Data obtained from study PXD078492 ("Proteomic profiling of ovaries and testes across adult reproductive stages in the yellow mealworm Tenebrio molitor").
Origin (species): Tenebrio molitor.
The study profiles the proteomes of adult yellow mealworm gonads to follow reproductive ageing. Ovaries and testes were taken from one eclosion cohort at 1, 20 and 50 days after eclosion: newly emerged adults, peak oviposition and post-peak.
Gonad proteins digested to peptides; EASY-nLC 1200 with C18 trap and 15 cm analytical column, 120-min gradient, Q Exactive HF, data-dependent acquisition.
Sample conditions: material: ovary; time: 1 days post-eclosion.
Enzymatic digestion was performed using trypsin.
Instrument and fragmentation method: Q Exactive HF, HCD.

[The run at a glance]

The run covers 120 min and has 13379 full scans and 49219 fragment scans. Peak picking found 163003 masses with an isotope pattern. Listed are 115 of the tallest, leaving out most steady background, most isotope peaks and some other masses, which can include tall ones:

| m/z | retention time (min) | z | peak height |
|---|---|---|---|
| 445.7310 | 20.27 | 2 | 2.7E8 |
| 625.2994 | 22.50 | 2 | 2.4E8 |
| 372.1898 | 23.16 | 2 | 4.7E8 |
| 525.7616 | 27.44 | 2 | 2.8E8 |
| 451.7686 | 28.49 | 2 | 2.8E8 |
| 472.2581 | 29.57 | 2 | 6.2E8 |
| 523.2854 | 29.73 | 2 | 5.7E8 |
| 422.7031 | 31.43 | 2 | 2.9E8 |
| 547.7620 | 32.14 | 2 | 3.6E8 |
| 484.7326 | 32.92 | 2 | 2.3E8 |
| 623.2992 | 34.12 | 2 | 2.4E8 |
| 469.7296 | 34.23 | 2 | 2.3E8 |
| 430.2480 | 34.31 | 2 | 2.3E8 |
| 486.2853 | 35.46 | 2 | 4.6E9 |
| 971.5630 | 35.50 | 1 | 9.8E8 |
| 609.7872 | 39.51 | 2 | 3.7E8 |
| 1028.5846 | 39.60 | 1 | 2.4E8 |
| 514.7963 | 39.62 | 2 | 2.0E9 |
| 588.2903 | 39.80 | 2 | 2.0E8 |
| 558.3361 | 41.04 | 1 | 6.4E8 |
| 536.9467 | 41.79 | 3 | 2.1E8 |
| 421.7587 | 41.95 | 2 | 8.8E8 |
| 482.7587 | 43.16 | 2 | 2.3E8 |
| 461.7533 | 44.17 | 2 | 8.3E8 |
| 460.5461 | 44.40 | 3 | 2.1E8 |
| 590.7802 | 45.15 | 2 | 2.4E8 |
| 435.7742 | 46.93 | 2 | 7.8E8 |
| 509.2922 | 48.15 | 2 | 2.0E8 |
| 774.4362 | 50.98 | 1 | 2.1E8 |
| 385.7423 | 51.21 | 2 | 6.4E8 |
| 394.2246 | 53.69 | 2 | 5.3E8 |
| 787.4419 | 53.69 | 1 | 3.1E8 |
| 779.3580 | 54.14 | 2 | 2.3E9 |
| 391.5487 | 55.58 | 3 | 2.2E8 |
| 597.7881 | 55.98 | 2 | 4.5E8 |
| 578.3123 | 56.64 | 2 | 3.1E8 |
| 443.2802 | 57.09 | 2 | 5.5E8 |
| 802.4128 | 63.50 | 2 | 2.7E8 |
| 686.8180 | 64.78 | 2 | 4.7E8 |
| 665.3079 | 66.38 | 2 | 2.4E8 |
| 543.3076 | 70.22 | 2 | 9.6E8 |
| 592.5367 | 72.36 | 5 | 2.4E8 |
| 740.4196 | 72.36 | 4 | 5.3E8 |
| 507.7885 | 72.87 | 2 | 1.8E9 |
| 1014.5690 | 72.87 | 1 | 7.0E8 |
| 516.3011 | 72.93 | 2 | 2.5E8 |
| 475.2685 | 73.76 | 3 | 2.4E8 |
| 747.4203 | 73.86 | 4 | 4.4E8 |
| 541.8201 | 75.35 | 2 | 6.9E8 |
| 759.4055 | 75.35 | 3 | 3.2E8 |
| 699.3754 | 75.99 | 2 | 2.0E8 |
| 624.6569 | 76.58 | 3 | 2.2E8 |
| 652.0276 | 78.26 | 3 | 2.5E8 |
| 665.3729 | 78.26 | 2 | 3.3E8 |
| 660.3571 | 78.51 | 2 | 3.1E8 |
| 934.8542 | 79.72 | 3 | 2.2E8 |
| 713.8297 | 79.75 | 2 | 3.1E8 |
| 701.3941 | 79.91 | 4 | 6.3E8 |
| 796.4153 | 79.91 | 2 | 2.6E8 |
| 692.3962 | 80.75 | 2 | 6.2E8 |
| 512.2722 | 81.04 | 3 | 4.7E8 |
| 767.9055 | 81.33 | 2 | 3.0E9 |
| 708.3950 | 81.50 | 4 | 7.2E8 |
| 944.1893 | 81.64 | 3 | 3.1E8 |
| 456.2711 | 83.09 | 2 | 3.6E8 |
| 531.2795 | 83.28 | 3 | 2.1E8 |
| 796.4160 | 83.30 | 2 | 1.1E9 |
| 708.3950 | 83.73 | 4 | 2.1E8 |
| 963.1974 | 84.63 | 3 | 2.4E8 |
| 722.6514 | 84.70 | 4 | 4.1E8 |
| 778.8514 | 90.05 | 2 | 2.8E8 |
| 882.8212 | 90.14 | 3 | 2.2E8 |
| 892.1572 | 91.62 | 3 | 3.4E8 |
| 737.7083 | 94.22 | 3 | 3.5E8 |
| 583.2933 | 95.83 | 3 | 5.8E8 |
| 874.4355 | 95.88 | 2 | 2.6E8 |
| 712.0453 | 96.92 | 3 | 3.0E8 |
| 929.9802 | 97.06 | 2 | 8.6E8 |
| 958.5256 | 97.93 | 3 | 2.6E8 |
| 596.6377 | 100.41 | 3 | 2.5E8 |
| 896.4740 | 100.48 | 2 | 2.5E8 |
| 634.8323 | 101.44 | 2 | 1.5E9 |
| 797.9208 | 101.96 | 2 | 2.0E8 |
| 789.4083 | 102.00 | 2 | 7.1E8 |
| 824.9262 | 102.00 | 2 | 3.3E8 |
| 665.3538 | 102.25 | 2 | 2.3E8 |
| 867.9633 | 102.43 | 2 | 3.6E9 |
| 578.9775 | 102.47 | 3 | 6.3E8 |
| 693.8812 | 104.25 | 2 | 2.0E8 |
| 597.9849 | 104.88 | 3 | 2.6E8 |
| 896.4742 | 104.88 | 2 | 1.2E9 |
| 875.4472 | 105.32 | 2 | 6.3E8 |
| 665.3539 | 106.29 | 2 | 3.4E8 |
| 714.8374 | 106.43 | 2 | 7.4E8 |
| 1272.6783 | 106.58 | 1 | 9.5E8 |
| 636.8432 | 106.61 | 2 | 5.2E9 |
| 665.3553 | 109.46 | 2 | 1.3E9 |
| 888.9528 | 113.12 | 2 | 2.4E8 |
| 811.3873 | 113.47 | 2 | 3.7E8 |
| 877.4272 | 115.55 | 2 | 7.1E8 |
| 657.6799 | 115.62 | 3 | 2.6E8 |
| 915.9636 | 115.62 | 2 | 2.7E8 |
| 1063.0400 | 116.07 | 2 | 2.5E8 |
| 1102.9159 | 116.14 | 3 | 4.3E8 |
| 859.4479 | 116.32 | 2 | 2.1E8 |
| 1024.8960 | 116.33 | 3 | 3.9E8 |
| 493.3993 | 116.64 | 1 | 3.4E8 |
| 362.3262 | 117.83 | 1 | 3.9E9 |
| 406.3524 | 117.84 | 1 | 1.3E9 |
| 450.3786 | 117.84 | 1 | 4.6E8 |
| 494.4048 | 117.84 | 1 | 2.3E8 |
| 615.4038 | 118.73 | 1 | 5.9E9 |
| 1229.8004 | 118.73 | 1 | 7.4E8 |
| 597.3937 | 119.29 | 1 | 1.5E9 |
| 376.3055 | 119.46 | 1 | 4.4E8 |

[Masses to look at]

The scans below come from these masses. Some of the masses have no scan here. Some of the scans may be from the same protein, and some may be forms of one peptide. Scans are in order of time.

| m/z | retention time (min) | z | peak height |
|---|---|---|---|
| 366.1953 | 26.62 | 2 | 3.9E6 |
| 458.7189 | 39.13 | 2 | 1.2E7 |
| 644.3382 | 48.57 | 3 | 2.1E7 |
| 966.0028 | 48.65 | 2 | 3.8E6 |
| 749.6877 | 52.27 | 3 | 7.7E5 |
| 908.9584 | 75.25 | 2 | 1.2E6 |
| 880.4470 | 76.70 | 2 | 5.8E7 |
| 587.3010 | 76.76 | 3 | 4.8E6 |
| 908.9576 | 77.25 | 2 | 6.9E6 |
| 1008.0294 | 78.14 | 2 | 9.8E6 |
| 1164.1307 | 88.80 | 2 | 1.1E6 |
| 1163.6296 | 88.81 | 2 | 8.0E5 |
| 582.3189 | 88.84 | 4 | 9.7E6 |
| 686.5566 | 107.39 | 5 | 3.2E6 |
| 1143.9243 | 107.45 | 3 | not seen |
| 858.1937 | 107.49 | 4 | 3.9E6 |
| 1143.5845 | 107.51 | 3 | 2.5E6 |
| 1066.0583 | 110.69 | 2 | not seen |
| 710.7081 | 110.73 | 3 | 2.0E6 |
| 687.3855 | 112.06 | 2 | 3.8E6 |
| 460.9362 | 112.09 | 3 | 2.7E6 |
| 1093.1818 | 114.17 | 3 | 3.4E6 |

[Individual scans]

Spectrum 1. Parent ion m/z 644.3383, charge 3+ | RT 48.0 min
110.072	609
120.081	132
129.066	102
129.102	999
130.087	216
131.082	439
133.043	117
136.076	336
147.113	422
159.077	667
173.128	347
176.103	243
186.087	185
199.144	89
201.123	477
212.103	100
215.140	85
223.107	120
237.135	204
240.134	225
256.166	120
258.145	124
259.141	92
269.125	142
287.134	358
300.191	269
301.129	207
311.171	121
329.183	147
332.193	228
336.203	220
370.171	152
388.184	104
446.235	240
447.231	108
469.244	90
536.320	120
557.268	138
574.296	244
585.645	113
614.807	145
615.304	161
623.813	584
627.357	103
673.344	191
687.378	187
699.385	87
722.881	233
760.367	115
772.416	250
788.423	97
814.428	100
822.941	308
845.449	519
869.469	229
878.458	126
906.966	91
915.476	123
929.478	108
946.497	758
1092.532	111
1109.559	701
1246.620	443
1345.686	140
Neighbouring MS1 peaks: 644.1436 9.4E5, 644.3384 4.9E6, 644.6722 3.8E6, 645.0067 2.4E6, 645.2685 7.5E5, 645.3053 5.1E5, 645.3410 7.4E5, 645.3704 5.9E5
Putative peptide: TGQTVVVHYTGTLQNGQK
Estimated probability: 99%
From: peptidylprolyl isomerase (GEV33_013567, A0A8J6H6X2)
Assigned peaks:
147.11	y1
332.19	y3
446.24	y4
574.30	y5
687.38	y6
788.42	y7
845.45	y8
946.50	y9
1109.56	y10
1246.62	y11
623.81	y11^2+
1345.69	y12
673.34	y12^2+
722.88	y13^2+
772.42	y14^2+
822.94	y15^2+
915.48	y17^2+
159.08	b2
287.13	b3
388.18	b4
129.10	y1-H2O
130.09	y1-NH3
258.15	y2-NH3
557.27	y5-NH3
929.48	y9-NH3
1092.53	y10-NH3
614.81	y11-H2O^2+
615.30	y11-NH3^2+
814.43	y15-NH3^2+
878.46	y16-NH3^2+
906.97	y17-NH3^2+
269.13	b3-H2O
370.17	b4-H2O
469.24	b5-H2O
131.08	a2
259.14	a3
173.13	int(TV-CO)
186.09	int(GQ)
199.14	int(VV)
201.12	int(TV)
215.14	int(TL)
237.14	int(VH)
300.19	int(TVV)
301.13	int(HY)
311.17	int(QTV-H2O)
329.18	int(QTV)
336.20	int(VVH)
110.07	imm(H)
136.08	imm(Y)

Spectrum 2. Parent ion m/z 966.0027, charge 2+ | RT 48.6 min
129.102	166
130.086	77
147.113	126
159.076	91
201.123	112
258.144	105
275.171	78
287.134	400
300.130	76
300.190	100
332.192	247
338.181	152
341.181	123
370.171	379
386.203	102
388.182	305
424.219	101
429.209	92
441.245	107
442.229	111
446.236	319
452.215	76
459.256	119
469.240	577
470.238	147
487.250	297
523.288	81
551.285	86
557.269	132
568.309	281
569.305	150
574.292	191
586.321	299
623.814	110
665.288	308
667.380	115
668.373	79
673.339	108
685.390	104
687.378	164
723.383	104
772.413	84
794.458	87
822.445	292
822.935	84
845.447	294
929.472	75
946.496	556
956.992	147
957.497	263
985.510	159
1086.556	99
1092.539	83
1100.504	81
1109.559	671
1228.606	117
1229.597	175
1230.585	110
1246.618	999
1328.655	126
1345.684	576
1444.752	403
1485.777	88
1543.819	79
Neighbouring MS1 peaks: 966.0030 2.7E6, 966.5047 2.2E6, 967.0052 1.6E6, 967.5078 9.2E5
The same neutral mass as scan 1, in a different charge state. Recurring here: scan 1's y9, y10, y11, y11^2+, y12, y12^2+, y14^2+ and y15^2+.
Putative peptide: TGQTVVVHYTGTLQNGQK
Estimated probability: 99%
From: peptidylprolyl isomerase (GEV33_013567, A0A8J6H6X2)
Assigned peaks:
147.11	y1
275.17	y2
332.19	y3
446.24	y4
574.29	y5
687.38	y6
845.45	y8
946.50	y9
1109.56	y10
1246.62	y11
623.81	y11^2+
1345.68	y12
673.34	y12^2+
1444.75	y13
1543.82	y14
772.41	y14^2+
822.94	y15^2+
159.08	b2
287.13	b3
388.18	b4
487.25	b5
586.32	b6
685.39	b7
822.45	b8
985.51	b9
1086.56	b10
1485.78	b14
129.10	y1-H2O
130.09	y1-NH3
258.14	y2-NH3
429.21	y4-NH3
557.27	y5-NH3
929.47	y9-NH3
1092.54	y10-NH3
1228.61	y11-H2O
1229.60	y11-NH3
1328.66	y12-NH3
370.17	b4-H2O
469.24	b5-H2O
568.31	b6-H2O
667.38	b7-H2O
459.26	a5
956.99	precursor-H2O^2+
957.50	precursor-NH3^2+
201.12	int(TV)
300.13	int(QNG)
300.19	int(TVV)
386.20	int(GQTV)

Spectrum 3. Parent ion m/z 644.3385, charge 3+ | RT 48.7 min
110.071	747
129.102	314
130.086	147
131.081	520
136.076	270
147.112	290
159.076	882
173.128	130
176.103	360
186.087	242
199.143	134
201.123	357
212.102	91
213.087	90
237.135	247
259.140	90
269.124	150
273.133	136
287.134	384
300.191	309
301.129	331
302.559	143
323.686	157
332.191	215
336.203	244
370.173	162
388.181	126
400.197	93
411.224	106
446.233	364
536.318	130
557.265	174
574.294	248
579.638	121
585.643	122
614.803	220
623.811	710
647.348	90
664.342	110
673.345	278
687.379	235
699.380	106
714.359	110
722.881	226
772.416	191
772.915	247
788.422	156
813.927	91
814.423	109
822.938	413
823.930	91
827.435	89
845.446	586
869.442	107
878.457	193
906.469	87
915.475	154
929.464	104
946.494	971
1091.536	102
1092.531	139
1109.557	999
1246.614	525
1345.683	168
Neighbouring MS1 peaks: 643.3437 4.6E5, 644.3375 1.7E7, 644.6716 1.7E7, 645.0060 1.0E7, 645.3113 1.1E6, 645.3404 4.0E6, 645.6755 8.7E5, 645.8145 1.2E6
The same precursor as scan 1. The peaks in common include scan 1's y11, y11^2+, y12, y12^2+, y13^2+, y14^2+, y15^2+ and y17^2+.
Putative peptide: TGQTVVVHYTGTLQNGQK
Estimated probability: 99%
From: peptidylprolyl isomerase (GEV33_013567, A0A8J6H6X2)
Assigned peaks:
147.11	y1
332.19	y3
446.23	y4
574.29	y5
687.38	y6
788.42	y7
845.45	y8
946.49	y9
1109.56	y10
1246.61	y11
623.81	y11^2+
1345.68	y12
673.35	y12^2+
722.88	y13^2+
772.42	y14^2+
822.94	y15^2+
915.48	y17^2+
159.08	b2
287.13	b3
388.18	b4
129.10	y1-H2O
130.09	y1-NH3
557.27	y5-NH3
827.44	y8-H2O
929.46	y9-NH3
1091.54	y10-H2O
1092.53	y10-NH3
614.80	y11-H2O^2+
664.34	y12-H2O^2+
714.36	y13-NH3^2+
813.93	y15-H2O^2+
814.42	y15-NH3^2+
878.46	y16-NH3^2+
906.47	y17-H2O^2+
269.12	b3-H2O
370.17	b4-H2O
131.08	a2
259.14	a3
173.13	int(TV-CO)
186.09	int(GQ)
199.14	int(VV)
201.12	int(TV)
237.14	int(VH)
273.13	int(HY-CO)
300.19	int(TVV)
301.13	int(HY)
336.20	int(VVH)
400.20	int(VHY)
110.07	imm(H)
136.08	imm(Y)
772.92	y14^2+ isotope

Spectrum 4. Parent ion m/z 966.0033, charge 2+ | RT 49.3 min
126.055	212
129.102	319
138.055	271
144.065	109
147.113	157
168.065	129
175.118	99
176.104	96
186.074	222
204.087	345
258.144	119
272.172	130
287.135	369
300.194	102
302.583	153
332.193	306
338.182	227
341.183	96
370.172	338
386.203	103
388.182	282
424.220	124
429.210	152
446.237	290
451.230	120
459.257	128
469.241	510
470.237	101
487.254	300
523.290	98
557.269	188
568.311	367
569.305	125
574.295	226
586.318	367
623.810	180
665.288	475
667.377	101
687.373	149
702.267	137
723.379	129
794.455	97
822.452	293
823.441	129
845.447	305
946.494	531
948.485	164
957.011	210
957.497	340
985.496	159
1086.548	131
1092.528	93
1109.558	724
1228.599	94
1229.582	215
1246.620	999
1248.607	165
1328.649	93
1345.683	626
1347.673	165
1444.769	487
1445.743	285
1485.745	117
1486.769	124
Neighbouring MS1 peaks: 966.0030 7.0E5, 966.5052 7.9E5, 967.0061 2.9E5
Same neutral mass as scan 1, at another charge. Recurring here: that scan's y5, y6, y8, y9, y10, y11, y11^2+ and y12.
Putative peptide: TGQTVVVHYTGTLQNGQK
Estimated probability: 99%
From: peptidylprolyl isomerase (GEV33_013567, A0A8J6H6X2)
Assigned peaks:
147.11	y1
332.19	y3
446.24	y4
574.30	y5
687.37	y6
845.45	y8
946.49	y9
1109.56	y10
1246.62	y11
623.81	y11^2+
1345.68	y12
1444.77	y13
287.14	b3
388.18	b4
487.25	b5
586.32	b6
822.45	b8
985.50	b9
1086.55	b10
129.10	y1-H2O
258.14	y2-NH3
429.21	y4-NH3
557.27	y5-NH3
1092.53	y10-NH3
1228.60	y11-H2O
1229.58	y11-NH3
1328.65	y12-NH3
370.17	b4-H2O
469.24	b5-H2O
568.31	b6-H2O
667.38	b7-H2O
459.26	a5
794.46	a8
957.01	precursor-H2O^2+
957.50	precursor-NH3^2+
300.19	int(TVV)
386.20	int(GQTV)

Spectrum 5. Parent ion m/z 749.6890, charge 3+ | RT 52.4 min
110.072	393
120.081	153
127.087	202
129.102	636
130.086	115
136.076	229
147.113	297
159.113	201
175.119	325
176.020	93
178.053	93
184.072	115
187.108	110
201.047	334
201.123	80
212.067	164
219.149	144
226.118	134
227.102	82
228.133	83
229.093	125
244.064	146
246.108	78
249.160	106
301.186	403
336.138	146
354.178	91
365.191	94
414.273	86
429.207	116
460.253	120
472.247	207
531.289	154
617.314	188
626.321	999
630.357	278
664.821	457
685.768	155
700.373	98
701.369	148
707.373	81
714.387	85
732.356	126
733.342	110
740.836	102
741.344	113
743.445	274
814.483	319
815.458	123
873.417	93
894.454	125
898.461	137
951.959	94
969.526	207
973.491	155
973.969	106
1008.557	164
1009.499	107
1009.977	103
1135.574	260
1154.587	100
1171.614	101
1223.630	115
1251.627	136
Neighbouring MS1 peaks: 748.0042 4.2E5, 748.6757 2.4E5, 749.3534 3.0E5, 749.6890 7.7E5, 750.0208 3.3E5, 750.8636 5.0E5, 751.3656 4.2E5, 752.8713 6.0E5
Putative peptide: NNDDGTSDKQYGHAIVAGIDR with an M+1 precursor
Estimated probability: 99%
From: 60S ribosomal protein L27 (GEV33_009984, A0A8J6HFQ3)
Assigned peaks:
175.12	y1
460.25	y4
531.29	y5
630.36	y6
743.45	y7
814.48	y8
1008.56	y10
1171.61	y11
714.39	y13^2+
894.45	y17^2+
951.96	y18^2+
1009.50	y19^2+
229.09	b2
1154.59	y11-NH3
212.07	b2-NH3
228.13	int(VAG)
246.11	int(GTS)
110.07	imm(H)
136.08	imm(Y)

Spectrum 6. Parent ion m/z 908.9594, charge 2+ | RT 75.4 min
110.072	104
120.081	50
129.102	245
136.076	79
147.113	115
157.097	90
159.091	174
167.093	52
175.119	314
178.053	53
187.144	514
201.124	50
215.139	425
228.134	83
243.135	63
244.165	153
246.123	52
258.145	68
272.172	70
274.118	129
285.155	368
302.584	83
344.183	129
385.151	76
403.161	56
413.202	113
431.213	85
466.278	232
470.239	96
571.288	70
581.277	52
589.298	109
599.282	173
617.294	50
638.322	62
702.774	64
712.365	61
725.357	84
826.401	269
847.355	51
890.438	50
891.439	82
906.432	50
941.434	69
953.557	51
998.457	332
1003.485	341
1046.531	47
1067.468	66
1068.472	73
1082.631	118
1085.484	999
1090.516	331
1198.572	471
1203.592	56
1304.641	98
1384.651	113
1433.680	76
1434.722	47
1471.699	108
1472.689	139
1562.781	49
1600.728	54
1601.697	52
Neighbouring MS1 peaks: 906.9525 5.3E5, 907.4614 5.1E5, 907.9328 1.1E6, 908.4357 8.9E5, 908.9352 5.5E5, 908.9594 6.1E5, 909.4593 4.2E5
Putative peptide: GVQVETISPGD[Carbamidomethyl]GQTFPK
Estimated probability: 70%
From: peptidylprolyl isomerase (GEV33_013567, A0A8J6H6X2), if the peptide is right
Assigned peaks:
147.11	y1
244.17	y2
906.43	y8
1003.49	y9
1090.52	y10
1203.59	y11
1304.64	y12
1433.68	y13
157.10	b2
285.16	b3
129.10	a2
344.18	int(ETI)
431.21	int(ETIS)
120.08	imm(F)

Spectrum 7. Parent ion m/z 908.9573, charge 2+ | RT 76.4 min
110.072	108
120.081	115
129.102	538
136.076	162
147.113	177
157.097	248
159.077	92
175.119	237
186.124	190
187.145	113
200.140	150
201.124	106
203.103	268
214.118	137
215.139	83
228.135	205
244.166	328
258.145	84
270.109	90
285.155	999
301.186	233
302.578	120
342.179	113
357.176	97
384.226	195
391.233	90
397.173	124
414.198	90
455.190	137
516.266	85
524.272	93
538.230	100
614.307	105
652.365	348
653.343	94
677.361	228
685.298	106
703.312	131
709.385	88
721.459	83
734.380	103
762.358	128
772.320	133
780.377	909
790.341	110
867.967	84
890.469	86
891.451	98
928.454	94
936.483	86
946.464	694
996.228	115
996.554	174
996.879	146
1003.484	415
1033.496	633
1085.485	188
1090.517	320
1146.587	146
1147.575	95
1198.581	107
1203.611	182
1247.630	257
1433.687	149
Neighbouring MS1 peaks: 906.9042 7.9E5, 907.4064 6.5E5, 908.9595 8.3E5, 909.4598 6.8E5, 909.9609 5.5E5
Putative peptide: no reliable match

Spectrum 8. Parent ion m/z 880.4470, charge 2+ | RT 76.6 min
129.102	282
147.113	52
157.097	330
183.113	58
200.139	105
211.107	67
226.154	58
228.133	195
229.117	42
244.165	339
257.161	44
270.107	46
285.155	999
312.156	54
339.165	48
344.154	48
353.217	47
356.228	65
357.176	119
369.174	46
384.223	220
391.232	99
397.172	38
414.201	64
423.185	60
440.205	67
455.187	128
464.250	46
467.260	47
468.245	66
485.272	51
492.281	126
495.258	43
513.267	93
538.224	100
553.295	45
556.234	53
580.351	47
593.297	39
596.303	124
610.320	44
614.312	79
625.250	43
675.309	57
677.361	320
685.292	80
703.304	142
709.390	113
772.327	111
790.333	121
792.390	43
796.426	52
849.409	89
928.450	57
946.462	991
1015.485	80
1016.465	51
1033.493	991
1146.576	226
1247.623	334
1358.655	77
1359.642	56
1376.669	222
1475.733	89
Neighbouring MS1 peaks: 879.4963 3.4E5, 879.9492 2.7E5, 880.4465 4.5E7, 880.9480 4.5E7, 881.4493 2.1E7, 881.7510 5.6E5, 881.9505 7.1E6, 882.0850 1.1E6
Putative peptide: GVQVETISPGDGQTFPK
Estimated probability: 99%
From: peptidylprolyl isomerase (GEV33_013567, A0A8J6H6X2)
Assigned peaks:
147.11	y1
244.17	y2
391.23	y3
492.28	y4
677.36	y6
792.39	y7
849.41	y8
946.46	y9
1033.49	y10
1146.58	y11
1247.62	y12
1376.67	y13
1475.73	y14
157.10	b2
285.16	b3
384.22	b4
513.27	b5
614.31	b6
226.15	y2-H2O
928.45	y9-H2O
1015.49	y10-H2O
1016.47	y10-NH3
1358.66	y13-H2O
1359.64	y13-NH3
495.26	b5-H2O
596.30	b6-H2O
709.39	b7-H2O
796.43	b8-H2O
129.10	a2
257.16	a3
356.23	a4
485.27	a5
200.14	int(VQ-CO)
211.11	int(VE-H2O)
228.13	int(VQ)
229.12	int(VE)
270.11	int(PGD)
339.17	int(QVE-H2O)
357.18	int(QVE)
455.19	int(PGDGQ)
556.23	int(PGDGQT)

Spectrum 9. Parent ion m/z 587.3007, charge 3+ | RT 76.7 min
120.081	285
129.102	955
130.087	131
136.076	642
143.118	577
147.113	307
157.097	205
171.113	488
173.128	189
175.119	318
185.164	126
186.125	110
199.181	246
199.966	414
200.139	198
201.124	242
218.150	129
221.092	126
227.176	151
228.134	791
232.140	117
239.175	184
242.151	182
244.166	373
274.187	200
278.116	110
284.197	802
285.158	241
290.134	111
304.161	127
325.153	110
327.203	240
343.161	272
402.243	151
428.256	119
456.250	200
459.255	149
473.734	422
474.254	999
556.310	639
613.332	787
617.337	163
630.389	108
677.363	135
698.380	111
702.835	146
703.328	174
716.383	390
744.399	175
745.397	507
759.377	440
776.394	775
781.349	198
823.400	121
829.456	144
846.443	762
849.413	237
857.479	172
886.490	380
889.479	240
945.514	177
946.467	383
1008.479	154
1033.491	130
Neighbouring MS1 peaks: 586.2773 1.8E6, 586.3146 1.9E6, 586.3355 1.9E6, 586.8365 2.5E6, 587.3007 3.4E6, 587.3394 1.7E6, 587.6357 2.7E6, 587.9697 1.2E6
The same neutral mass as scan 8, at another charge and at about the same time. Recurring here: scan 8's b2, b3, y1, y2, y6, y8, y9 and y10.
Putative peptide: GVQVETISPGDGQTFPK
Estimated probability: 99%
From: peptidylprolyl isomerase (GEV33_013567, A0A8J6H6X2)
Assigned peaks:
147.11	y1
244.17	y2
677.36	y6
849.41	y8
946.47	y9
473.73	y9^2+
1033.49	y10
157.10	b2
285.16	b3
130.09	y1-NH3
129.10	a2
120.08	imm(F)

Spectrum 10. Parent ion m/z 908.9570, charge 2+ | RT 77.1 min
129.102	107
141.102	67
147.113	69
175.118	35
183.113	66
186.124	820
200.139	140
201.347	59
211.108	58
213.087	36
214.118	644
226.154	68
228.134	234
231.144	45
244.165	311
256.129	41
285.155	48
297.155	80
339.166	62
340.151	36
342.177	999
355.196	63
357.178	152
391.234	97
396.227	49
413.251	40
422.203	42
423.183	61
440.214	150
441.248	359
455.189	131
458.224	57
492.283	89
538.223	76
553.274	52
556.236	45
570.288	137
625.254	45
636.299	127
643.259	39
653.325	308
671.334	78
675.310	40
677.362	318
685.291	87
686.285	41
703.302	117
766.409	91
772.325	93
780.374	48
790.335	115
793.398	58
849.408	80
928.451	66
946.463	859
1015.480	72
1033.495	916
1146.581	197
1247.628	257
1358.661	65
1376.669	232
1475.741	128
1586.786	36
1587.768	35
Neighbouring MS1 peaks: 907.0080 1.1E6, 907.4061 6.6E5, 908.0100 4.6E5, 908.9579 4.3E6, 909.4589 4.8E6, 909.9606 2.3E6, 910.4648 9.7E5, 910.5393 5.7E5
Against scan 9, the neutral mass is about 57.02 Da heavier. Recurring here: that scan's y1, y2, y6, y8, y9 and y10. Moved by the same mass: that scan's b2 to 214.12, b3 to 342.18.
Putative peptide: [Carbamidomethyl]-GVQVETISPGDGQTFPK
Estimated probability: 75%
From: peptidylprolyl isomerase (GEV33_013567, A0A8J6H6X2), if the peptide is right
Assigned peaks:
147.11	y1
244.17	y2
391.23	y3
492.28	y4
677.36	y6
849.41	y8
946.46	y9
1033.50	y10
1146.58	y11
1247.63	y12
1376.67	y13
1475.74	y14
214.12	b2
342.18	b3
441.25	b4
570.29	b5
671.33	b6
129.10	y1-H2O
226.15	y2-H2O
928.45	y9-H2O
1015.48	y10-H2O
1358.66	y13-H2O
793.40	y15-H2O^2+
653.33	b6-H2O
766.41	b7-H2O
186.12	a2
413.25	a4
200.14	int(VQ-CO)
228.13	int(VQ)
339.17	int(QVE-H2O)
355.20	int(ISPG)
357.18	int(QVE)
455.19	int(PGDGQ)
458.22	int(QVET)
556.24	int(PGDGQT)

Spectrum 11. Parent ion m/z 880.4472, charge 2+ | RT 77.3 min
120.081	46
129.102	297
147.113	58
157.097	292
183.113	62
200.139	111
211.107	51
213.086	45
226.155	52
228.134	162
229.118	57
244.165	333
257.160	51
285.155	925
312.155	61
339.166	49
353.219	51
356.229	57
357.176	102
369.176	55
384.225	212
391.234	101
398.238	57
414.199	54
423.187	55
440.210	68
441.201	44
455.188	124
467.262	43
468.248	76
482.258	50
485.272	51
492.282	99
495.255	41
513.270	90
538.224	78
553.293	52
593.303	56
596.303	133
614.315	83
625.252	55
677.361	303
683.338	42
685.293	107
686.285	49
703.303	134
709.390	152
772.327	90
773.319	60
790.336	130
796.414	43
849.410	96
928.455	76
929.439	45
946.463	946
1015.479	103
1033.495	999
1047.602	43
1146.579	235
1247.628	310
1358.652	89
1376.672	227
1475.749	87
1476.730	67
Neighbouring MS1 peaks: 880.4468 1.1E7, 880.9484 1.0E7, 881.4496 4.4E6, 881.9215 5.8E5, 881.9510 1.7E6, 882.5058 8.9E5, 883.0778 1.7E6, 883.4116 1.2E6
The same precursor as scan 8. Shared peaks include that scan's y6, y8, y9, y10, y11, y12, y13 and y14.
Putative peptide: GVQVETISPGDGQTFPK
Estimated probability: 99%
From: peptidylprolyl isomerase (GEV33_013567, A0A8J6H6X2)
Assigned peaks:
147.11	y1
244.17	y2
391.23	y3
492.28	y4
677.36	y6
849.41	y8
946.46	y9
1033.50	y10
1146.58	y11
1247.63	y12
1376.67	y13
1475.75	y14
157.10	b2
285.16	b3
384.23	b4
513.27	b5
614.32	b6
226.16	y2-H2O
928.46	y9-H2O
929.44	y9-NH3
1015.48	y10-H2O
1358.65	y13-H2O
495.26	b5-H2O
596.30	b6-H2O
709.39	b7-H2O
796.41	b8-H2O
129.10	a2
257.16	a3
356.23	a4
485.27	a5
200.14	int(VQ-CO)
211.11	int(VE-H2O)
228.13	int(VQ)
229.12	int(VE)
339.17	int(QVE-H2O)
357.18	int(QVE)
455.19	int(PGDGQ)
120.08	imm(F)

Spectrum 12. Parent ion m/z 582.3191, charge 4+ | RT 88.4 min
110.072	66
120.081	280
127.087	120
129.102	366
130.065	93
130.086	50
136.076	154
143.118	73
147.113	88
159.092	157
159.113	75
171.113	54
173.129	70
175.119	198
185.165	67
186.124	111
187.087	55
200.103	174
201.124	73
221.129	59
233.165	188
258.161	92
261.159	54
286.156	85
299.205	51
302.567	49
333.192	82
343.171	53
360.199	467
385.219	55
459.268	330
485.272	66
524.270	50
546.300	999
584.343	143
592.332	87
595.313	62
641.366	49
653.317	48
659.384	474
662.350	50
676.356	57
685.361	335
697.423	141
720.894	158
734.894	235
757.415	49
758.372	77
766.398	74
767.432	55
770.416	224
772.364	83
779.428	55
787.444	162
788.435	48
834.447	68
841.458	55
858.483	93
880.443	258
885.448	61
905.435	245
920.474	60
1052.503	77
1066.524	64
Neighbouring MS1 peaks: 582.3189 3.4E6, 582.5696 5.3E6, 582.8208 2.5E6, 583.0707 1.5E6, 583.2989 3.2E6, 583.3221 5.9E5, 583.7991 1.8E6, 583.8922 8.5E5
Putative peptide: IGKGEVIKGWDEGVAQLSVGQR
Estimated probability: 99%
From: peptidylprolyl isomerase (GEV33_013567, A0A8J6H6X2)
Assigned peaks:
175.12	y1
360.20	y3
459.27	y4
546.30	y5
659.38	y6
787.44	y7
858.48	y8
171.11	b2
299.21	b3
485.27	b5
584.34	b6
697.42	b7
592.33	b11^2+
685.36	b13^2+
734.89	b14^2+
770.42	b15^2+
834.45	b16^2+
343.17	y3-NH3
641.37	y6-H2O
385.22	y7-H2O^2+
841.46	y8-NH3
676.36	b13-H2O^2+
143.12	a2
173.13	int(LS-CO)
186.12	int(GK)
200.10	int(AQ)
201.12	int(LS)
159.09	imm(W)

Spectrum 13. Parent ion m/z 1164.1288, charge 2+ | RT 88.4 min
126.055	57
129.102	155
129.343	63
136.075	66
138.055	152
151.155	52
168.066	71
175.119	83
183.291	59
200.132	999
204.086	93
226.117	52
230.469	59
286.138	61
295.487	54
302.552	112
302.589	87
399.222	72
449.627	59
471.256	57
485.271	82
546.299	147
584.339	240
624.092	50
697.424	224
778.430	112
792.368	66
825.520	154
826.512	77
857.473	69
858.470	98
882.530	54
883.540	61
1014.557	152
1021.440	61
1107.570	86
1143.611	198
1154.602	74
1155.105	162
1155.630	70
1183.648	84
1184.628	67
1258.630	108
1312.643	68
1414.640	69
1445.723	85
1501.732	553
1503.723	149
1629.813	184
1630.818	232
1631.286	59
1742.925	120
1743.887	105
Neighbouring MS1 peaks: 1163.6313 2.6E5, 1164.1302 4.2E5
Putative peptide: IGKGEVIKGWDEGVAQLSVGQR with an M+1 precursor
Estimated probability: 99%
From: peptidylprolyl isomerase (GEV33_013567, A0A8J6H6X2)
Assigned peaks:
175.12	y1
546.30	y5
858.47	y8
1014.56	y10
1143.61	y11
1258.63	y12
1501.73	y14
1629.81	y15
1742.93	y16
485.27	b5
584.34	b6
697.42	b7
825.52	b8
882.53	b9
1183.65	b11
1154.60	precursor-H2O^2+
1155.11	precursor-NH3^2+
286.14	int(GEV)
399.22	int(GEVI)
883.54	b9 isotope
1630.82	y15 isotope

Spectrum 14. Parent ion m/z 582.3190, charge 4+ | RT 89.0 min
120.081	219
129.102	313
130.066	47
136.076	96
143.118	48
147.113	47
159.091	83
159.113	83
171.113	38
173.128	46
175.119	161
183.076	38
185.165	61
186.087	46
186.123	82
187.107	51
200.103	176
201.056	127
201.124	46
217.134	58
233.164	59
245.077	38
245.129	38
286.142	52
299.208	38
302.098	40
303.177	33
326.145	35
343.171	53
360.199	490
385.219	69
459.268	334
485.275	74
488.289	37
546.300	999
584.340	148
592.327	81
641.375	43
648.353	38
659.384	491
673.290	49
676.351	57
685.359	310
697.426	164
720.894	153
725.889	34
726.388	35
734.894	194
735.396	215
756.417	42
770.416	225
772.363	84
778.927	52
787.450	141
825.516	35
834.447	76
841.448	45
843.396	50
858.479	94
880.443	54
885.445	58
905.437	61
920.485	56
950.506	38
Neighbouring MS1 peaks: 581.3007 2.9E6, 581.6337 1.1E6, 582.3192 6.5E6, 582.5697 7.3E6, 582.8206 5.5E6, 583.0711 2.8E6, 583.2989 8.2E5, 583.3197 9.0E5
Same precursor as scan 12. Shared peaks include that scan's b15^2+, b16^2+, y1, y3, y4, y5, y6 and y8.
Putative peptide: IGKGEVIKGWDEGVAQLSVGQR
Estimated probability: 99%
From: peptidylprolyl isomerase (GEV33_013567, A0A8J6H6X2)
Assigned peaks:
175.12	y1
303.18	y2
360.20	y3
459.27	y4
546.30	y5
659.38	y6
858.48	y8
171.11	b2
299.21	b3
485.28	b5
584.34	b6
697.43	b7
825.52	b8
592.33	b11^2+
685.36	b13^2+
734.89	b14^2+
770.42	b15^2+
834.45	b16^2+
343.17	y3-NH3
641.38	y6-H2O
385.22	y7-H2O^2+
841.45	y8-NH3
676.35	b13-H2O^2+
725.89	b14-H2O^2+
726.39	b14-NH3^2+
143.12	a2
159.11	int(SV-CO)
173.13	int(LS-CO)
186.09	int(GQ)
186.12	int(GK)
187.11	int(SV)
200.10	int(AQ)
201.12	int(LS)
245.08	int(DE)
286.14	int(GEV)
302.10	int(DEG)
159.09	imm(W)
735.40	b14^2+ isotope

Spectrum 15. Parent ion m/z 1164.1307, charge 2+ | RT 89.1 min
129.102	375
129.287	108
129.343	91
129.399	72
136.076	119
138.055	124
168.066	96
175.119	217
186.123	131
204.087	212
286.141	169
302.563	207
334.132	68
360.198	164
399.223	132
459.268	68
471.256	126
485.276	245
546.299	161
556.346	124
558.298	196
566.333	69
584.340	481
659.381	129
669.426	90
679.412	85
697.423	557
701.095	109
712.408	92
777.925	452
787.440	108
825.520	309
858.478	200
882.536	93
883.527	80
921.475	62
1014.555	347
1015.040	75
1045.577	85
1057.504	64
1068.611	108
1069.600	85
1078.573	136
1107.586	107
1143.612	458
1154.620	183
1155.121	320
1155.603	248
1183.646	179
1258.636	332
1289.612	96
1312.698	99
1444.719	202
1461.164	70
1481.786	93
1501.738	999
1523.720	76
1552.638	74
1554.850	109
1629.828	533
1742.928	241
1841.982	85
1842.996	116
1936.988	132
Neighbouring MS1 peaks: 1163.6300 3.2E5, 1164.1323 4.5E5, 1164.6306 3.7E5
Putative peptide: IGKGEVIKGWDEGVAQLSVGQR with an M+1 precursor
Estimated probability: 99%
From: peptidylprolyl isomerase (GEV33_013567, A0A8J6H6X2)
Assigned peaks:
175.12	y1
360.20	y3
459.27	y4
546.30	y5
659.38	y6
787.44	y7
858.48	y8
1014.56	y10
1143.61	y11
1258.64	y12
1444.72	y13
1501.74	y14
1629.83	y15
1742.93	y16
1841.98	y17
1078.57	y20^2+
485.28	b5
584.34	b6
697.42	b7
825.52	b8
882.54	b9
1068.61	b10
1183.65	b11
1312.70	b12
566.33	b6-H2O
679.41	b7-H2O
556.35	a6
669.43	a7
1154.62	precursor-H2O^2+
1155.12	precursor-NH3^2+
186.12	int(GK)
286.14	int(GEV)
399.22	int(GEVI)
1843.00	y17 isotope

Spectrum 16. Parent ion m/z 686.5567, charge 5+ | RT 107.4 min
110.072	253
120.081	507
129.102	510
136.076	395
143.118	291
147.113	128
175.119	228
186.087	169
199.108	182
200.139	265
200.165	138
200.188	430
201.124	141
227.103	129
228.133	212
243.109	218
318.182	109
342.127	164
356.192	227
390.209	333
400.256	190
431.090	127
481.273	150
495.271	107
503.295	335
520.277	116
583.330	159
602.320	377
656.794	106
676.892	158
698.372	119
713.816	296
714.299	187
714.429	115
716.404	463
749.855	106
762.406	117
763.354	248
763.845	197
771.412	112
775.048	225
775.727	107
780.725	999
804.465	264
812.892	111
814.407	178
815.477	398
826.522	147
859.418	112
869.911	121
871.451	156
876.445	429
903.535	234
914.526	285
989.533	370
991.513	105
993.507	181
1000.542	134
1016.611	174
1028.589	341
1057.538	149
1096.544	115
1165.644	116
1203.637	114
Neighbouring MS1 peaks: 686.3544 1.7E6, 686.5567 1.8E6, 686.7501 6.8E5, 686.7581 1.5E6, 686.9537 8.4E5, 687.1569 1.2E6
Putative peptide: YKDILENLVPEDEKEAFTQHNVVNVLTNR with an M+1 precursor
Estimated probability: 99%
From: CRAL-TRIO domain-containing protein (GEV33_010640, A0A8J6L9N4)
Assigned peaks:
175.12	y1
390.21	y3
503.30	y4
716.40	y6
815.48	y7
1028.59	y9
1165.64	y10
583.33	y10^2+
771.41	y13^2+
871.45	y15^2+
1057.54	y18^2+
780.73	y20^3+
520.28	b4
762.41	b6
876.45	b7
989.53	b8
495.27	b8^2+
991.51	y17-NH3^2+
859.42	b7-NH3
199.11	int(PE-CO)
200.14	int(NL-CO)
227.10	int(PE)
228.13	int(NL)
342.13	int(PED)
110.07	imm(H)
120.08	imm(F)
136.08	imm(Y)

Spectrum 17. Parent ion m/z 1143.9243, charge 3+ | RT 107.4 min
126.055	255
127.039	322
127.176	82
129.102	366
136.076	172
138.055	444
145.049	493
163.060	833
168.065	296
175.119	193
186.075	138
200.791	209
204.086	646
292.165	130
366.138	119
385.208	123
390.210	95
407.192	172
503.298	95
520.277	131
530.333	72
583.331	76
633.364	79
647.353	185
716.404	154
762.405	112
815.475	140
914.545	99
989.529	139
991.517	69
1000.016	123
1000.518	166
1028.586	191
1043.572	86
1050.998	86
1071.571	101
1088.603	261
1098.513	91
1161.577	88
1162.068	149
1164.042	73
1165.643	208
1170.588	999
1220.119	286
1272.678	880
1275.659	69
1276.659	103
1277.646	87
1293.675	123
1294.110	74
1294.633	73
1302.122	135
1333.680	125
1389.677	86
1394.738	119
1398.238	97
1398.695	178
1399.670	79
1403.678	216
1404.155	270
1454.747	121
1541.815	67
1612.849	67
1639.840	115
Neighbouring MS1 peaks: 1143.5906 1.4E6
Putative peptide: YKDILENLVPEDEKEAFTQHNVVNVLTNR with an M+2 precursor
Estimated probability: 99%
From: CRAL-TRIO domain-containing protein (GEV33_010640, A0A8J6L9N4)
Assigned peaks:
175.12	y1
390.21	y3
503.30	y4
716.40	y6
815.48	y7
914.55	y8
1028.59	y9
1165.64	y10
583.33	y10^2+
647.35	y11^2+
1394.74	y12
1541.82	y13
1612.85	y14
1000.02	y17^2+
1170.59	y20^2+
1220.12	y21^2+
1276.66	y22^2+
1333.68	y23^2+
1454.75	y25^2+
292.17	b2
407.19	b3
520.28	b4
633.36	b5
762.41	b6
989.53	b8
1088.60	b9
991.52	y17-NH3^2+
1161.58	y20-H2O^2+
1162.07	y20-NH3^2+
1389.68	y24-NH3^2+
1071.57	b9-NH3
136.08	imm(Y)
1000.52	y17^2+ isotope

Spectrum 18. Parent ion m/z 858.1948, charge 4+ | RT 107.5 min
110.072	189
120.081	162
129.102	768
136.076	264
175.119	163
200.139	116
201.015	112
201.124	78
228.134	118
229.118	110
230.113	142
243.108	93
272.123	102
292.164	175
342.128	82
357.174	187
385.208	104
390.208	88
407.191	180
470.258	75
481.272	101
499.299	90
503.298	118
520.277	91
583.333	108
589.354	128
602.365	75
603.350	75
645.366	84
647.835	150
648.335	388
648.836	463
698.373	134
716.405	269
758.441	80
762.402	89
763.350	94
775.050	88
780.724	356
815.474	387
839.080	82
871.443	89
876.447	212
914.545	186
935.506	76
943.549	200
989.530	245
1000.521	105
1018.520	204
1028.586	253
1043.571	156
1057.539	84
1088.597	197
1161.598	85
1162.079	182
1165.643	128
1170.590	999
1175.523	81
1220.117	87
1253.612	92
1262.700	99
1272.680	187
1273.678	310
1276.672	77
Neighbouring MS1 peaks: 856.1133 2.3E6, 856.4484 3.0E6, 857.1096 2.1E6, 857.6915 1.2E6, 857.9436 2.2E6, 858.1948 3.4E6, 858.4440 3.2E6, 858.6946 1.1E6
Putative peptide: YKDILENLVPEDEKEAFTQHNVVNVLTNR with an M+2 precursor
Estimated probability: 99%
From: CRAL-TRIO domain-containing protein (GEV33_010640, A0A8J6L9N4)
Assigned peaks:
175.12	y1
390.21	y3
503.30	y4
602.37	y5
716.41	y6
815.47	y7
914.55	y8
1028.59	y9
1165.64	y10
583.33	y10^2+
871.44	y15^2+
935.51	y16^2+
1057.54	y18^2+
1170.59	y20^2+
780.72	y20^3+
1220.12	y21^2+
1276.67	y22^2+
292.16	b2
407.19	b3
520.28	b4
762.40	b6
876.45	b7
989.53	b8
1088.60	b9
1162.08	y20-NH3^2+
648.84	b11-H2O^2+
200.14	int(NL-CO)
201.12	int(DI-CO)
228.13	int(NL)
229.12	int(DI)
230.11	int(TQ)
342.13	int(PED)
357.17	int(LEN)
470.26	int(ILEN)
110.07	imm(H)
120.08	imm(F)
136.08	imm(Y)

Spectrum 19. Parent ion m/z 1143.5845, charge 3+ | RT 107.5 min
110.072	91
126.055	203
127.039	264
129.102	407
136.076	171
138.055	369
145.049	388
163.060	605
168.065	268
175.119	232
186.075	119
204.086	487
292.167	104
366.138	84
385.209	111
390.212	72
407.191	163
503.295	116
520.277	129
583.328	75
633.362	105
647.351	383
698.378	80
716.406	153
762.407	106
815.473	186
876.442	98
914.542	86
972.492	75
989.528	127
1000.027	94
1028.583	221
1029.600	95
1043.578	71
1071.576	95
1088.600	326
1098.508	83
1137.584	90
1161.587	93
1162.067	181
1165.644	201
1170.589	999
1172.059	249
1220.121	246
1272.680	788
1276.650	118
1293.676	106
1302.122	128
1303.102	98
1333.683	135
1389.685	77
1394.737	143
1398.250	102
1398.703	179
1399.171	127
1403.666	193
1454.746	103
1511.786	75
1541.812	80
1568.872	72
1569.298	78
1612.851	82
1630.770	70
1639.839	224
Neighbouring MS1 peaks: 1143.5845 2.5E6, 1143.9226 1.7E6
Putative peptide: YKDILENLVPEDEKEAFTQHNVVNVLTNR with an M+1 precursor
Estimated probability: 99%
From: CRAL-TRIO domain-containing protein (GEV33_010640, A0A8J6L9N4)
Assigned peaks:
175.12	y1
390.21	y3
503.30	y4
716.41	y6
815.47	y7
914.54	y8
1028.58	y9
1165.64	y10
583.33	y10^2+
647.35	y11^2+
1394.74	y12
1541.81	y13
1612.85	y14
1000.03	y17^2+
1170.59	y20^2+
1220.12	y21^2+
1276.65	y22^2+
1333.68	y23^2+
1454.75	y25^2+
292.17	b2
407.19	b3
520.28	b4
633.36	b5
762.41	b6
876.44	b7
989.53	b8
1088.60	b9
1161.59	y20-H2O^2+
1162.07	y20-NH3^2+
1389.69	y24-NH3^2+
972.49	b8-NH3
1071.58	b9-NH3
1137.58	precursor-NH3^3+
110.07	imm(H)
136.08	imm(Y)

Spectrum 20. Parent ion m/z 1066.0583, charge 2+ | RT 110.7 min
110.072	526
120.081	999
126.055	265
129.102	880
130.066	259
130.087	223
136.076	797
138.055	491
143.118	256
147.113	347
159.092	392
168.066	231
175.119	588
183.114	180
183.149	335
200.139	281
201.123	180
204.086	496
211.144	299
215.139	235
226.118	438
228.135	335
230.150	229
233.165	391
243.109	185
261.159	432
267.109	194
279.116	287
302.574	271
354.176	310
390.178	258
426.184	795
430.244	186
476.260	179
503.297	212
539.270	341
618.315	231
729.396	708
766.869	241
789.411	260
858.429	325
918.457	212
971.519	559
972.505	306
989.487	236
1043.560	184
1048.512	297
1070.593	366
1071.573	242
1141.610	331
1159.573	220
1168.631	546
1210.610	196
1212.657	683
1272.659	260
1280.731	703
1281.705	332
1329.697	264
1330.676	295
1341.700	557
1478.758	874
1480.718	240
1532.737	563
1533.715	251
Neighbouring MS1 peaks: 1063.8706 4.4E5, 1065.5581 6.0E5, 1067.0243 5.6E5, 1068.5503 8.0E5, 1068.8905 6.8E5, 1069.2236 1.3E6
Putative peptide: MFFLIHEAAVLEPETQVR with an M+1 precursor
Estimated probability: 99%
From: CRAL-TRIO domain-containing protein (GEV33_010640, A0A8J6L9N4)
Assigned peaks:
175.12	y1
503.30	y4
729.40	y6
858.43	y7
971.52	y8
1070.59	y9
1141.61	y10
1212.66	y11
1341.70	y12
1478.76	y13
279.12	b2
426.18	b3
539.27	b4
789.41	b6
918.46	b7
989.49	b8
1272.66	b11
110.07	imm(H)
120.08	imm(F)

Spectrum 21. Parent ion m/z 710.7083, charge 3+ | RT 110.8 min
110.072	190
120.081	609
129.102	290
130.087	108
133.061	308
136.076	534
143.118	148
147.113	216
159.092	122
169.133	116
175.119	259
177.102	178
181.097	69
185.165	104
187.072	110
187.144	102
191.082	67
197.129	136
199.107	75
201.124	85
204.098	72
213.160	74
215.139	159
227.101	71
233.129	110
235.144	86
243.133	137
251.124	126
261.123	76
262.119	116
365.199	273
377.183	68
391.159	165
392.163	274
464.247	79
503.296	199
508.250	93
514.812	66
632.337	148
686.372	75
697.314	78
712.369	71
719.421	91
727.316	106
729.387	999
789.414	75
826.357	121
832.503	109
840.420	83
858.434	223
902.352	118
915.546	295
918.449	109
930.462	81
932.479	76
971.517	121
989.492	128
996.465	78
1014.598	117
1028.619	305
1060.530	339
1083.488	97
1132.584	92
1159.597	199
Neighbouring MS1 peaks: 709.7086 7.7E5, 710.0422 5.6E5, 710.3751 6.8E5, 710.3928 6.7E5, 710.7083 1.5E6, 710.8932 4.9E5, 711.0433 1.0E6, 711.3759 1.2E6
Putative peptide: MFFLIHEAAVLEPETQVR
Estimated probability: 99%
From: CRAL-TRIO domain-containing protein (GEV33_010640, A0A8J6L9N4)
Assigned peaks:
175.12	y1
503.30	y4
632.34	y5
729.39	y6
365.20	y6^2+
858.43	y7
971.52	y8
789.41	b6
918.45	b7
989.49	b8
1060.53	b9
1159.60	b10
712.37	y6-NH3
840.42	y7-H2O
251.12	a2
110.07	imm(H)
120.08	imm(F)

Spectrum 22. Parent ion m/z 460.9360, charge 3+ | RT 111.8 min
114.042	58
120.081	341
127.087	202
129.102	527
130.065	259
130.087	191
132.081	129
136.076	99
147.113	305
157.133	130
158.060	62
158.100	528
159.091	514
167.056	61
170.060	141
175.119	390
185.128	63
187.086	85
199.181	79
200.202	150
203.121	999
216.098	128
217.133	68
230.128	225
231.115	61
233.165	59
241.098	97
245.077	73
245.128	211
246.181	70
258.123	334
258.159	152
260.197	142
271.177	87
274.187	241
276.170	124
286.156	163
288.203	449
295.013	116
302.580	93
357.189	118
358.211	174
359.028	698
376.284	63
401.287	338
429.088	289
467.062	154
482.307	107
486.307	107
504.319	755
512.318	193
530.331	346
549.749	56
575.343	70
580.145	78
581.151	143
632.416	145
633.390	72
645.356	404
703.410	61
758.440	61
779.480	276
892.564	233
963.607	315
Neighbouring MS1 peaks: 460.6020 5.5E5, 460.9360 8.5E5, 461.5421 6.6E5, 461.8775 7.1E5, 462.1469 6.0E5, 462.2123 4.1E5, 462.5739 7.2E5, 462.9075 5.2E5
Putative peptide: MVWAIFKPFIK with an M+1 precursor
Estimated probability: 99%
From: CRAL-TRIO domain-containing protein (GEV33_010640, A0A8J6L9N4)
Assigned peaks:
147.11	y1
260.20	y2
504.32	y4
632.42	y5
779.48	y6
892.56	y7
963.61	y8
482.31	y8^2+
575.34	y9^2+
231.12	b2
129.10	y1-H2O
130.09	y1-NH3
486.31	y4-H2O
203.12	a2
358.21	int(PFI)
120.08	imm(F)
159.09	imm(W)

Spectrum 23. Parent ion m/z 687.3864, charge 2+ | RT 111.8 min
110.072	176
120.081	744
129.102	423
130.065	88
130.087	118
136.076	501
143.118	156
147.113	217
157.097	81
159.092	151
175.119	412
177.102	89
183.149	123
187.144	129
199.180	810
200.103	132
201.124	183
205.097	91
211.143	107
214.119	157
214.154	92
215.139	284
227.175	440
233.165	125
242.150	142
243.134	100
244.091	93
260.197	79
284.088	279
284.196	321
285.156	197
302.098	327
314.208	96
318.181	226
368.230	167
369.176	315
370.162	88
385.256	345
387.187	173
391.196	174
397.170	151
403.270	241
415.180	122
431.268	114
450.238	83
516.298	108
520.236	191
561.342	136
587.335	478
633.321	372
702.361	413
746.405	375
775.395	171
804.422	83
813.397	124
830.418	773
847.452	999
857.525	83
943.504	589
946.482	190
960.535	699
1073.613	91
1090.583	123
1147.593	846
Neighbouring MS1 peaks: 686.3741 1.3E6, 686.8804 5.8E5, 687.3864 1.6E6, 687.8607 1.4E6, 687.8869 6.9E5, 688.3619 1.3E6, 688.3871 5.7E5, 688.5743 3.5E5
Putative peptide: LLGFIQDAMPLR
Estimated probability: 99%
From: CRAL-TRIO domain-containing protein (GEV33_010640, A0A8J6L9N4)
Assigned peaks:
175.12	y1
385.26	y3
516.30	y4
587.34	y5
702.36	y6
830.42	y7
943.50	y8
1090.58	y9
1147.59	y10
227.18	b2
284.20	b3
431.27	b4
368.23	y3-NH3
813.40	y7-NH3
199.18	a2
403.27	a4
177.10	int(GF-CO)
183.15	int(PL-CO)
205.10	int(GF)
211.14	int(PL)
214.15	int(IQ-CO)
242.15	int(IQ)
244.09	int(QD)
318.18	int(LGF)
120.08	imm(F)

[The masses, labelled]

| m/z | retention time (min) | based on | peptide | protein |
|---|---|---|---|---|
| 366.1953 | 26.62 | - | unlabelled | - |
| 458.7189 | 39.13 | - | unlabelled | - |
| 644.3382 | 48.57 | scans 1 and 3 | TGQTVVVHYTGTLQNGQK | peptidylprolyl isomerase (A0A8J6H6X2) |
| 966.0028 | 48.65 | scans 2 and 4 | TGQTVVVHYTGTLQNGQK | peptidylprolyl isomerase (A0A8J6H6X2) |
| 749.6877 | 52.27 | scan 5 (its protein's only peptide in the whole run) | NNDDGTSDKQYGHAIVAGIDR with an M+1 precursor | 60S ribosomal protein L27 (A0A8J6HFQ3) (rests on one peptide) |
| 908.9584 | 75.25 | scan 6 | GVQVETISPGD[Carbamidomethyl]GQTFPK (uncertain) | peptidylprolyl isomerase (A0A8J6H6X2), if the peptide is right |
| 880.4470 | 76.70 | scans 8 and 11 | GVQVETISPGDGQTFPK | peptidylprolyl isomerase (A0A8J6H6X2) |
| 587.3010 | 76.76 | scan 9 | GVQVETISPGDGQTFPK | peptidylprolyl isomerase (A0A8J6H6X2) |
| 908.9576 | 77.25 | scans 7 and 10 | [Carbamidomethyl]-GVQVETISPGDGQTFPK (uncertain) | peptidylprolyl isomerase (A0A8J6H6X2), if the peptide is right |
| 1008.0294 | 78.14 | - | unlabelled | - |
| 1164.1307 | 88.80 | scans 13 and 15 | IGKGEVIKGWDEGVAQLSVGQR with an M+1 precursor | peptidylprolyl isomerase (A0A8J6H6X2) |
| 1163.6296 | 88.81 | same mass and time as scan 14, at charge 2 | IGKGEVIKGWDEGVAQLSVGQR | peptidylprolyl isomerase (A0A8J6H6X2) |
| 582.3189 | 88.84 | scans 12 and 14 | IGKGEVIKGWDEGVAQLSVGQR | peptidylprolyl isomerase (A0A8J6H6X2) |
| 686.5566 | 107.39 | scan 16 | YKDILENLVPEDEKEAFTQHNVVNVLTNR with an M+1 precursor | CRAL-TRIO domain-containing protein (A0A8J6L9N4) |
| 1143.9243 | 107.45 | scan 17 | YKDILENLVPEDEKEAFTQHNVVNVLTNR with an M+2 precursor | CRAL-TRIO domain-containing protein (A0A8J6L9N4) |
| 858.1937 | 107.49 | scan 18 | YKDILENLVPEDEKEAFTQHNVVNVLTNR with an M+2 precursor | CRAL-TRIO domain-containing protein (A0A8J6L9N4) |
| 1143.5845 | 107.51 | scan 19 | YKDILENLVPEDEKEAFTQHNVVNVLTNR with an M+1 precursor | CRAL-TRIO domain-containing protein (A0A8J6L9N4) |
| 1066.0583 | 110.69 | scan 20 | MFFLIHEAAVLEPETQVR with an M+1 precursor | CRAL-TRIO domain-containing protein (A0A8J6L9N4) |
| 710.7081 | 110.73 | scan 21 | MFFLIHEAAVLEPETQVR | CRAL-TRIO domain-containing protein (A0A8J6L9N4) |
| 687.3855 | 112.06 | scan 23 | LLGFIQDAMPLR | CRAL-TRIO domain-containing protein (A0A8J6L9N4) |
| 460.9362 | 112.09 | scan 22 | MVWAIFKPFIK with an M+1 precursor | CRAL-TRIO domain-containing protein (A0A8J6L9N4) |
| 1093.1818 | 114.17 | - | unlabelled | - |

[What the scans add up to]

- Scans 1, 2, 3, 4, 8, 9, 11, 12, 13, 14 and 15: 3 peptides of peptidylprolyl isomerase (GEV33_013567, A0A8J6H6X2). These scans cover residues 2-36 and 51-72 of its 108 residues. Scans 6 and 10 may belong here too.
- Scans 16, 17, 18, 19, 20, 21, 22 and 23: 4 peptides of CRAL-TRIO domain-containing protein (GEV33_010640, A0A8J6L9N4). These scans cover residues 11-39, 68-85, 112-123 and 138-148 of its 327 residues.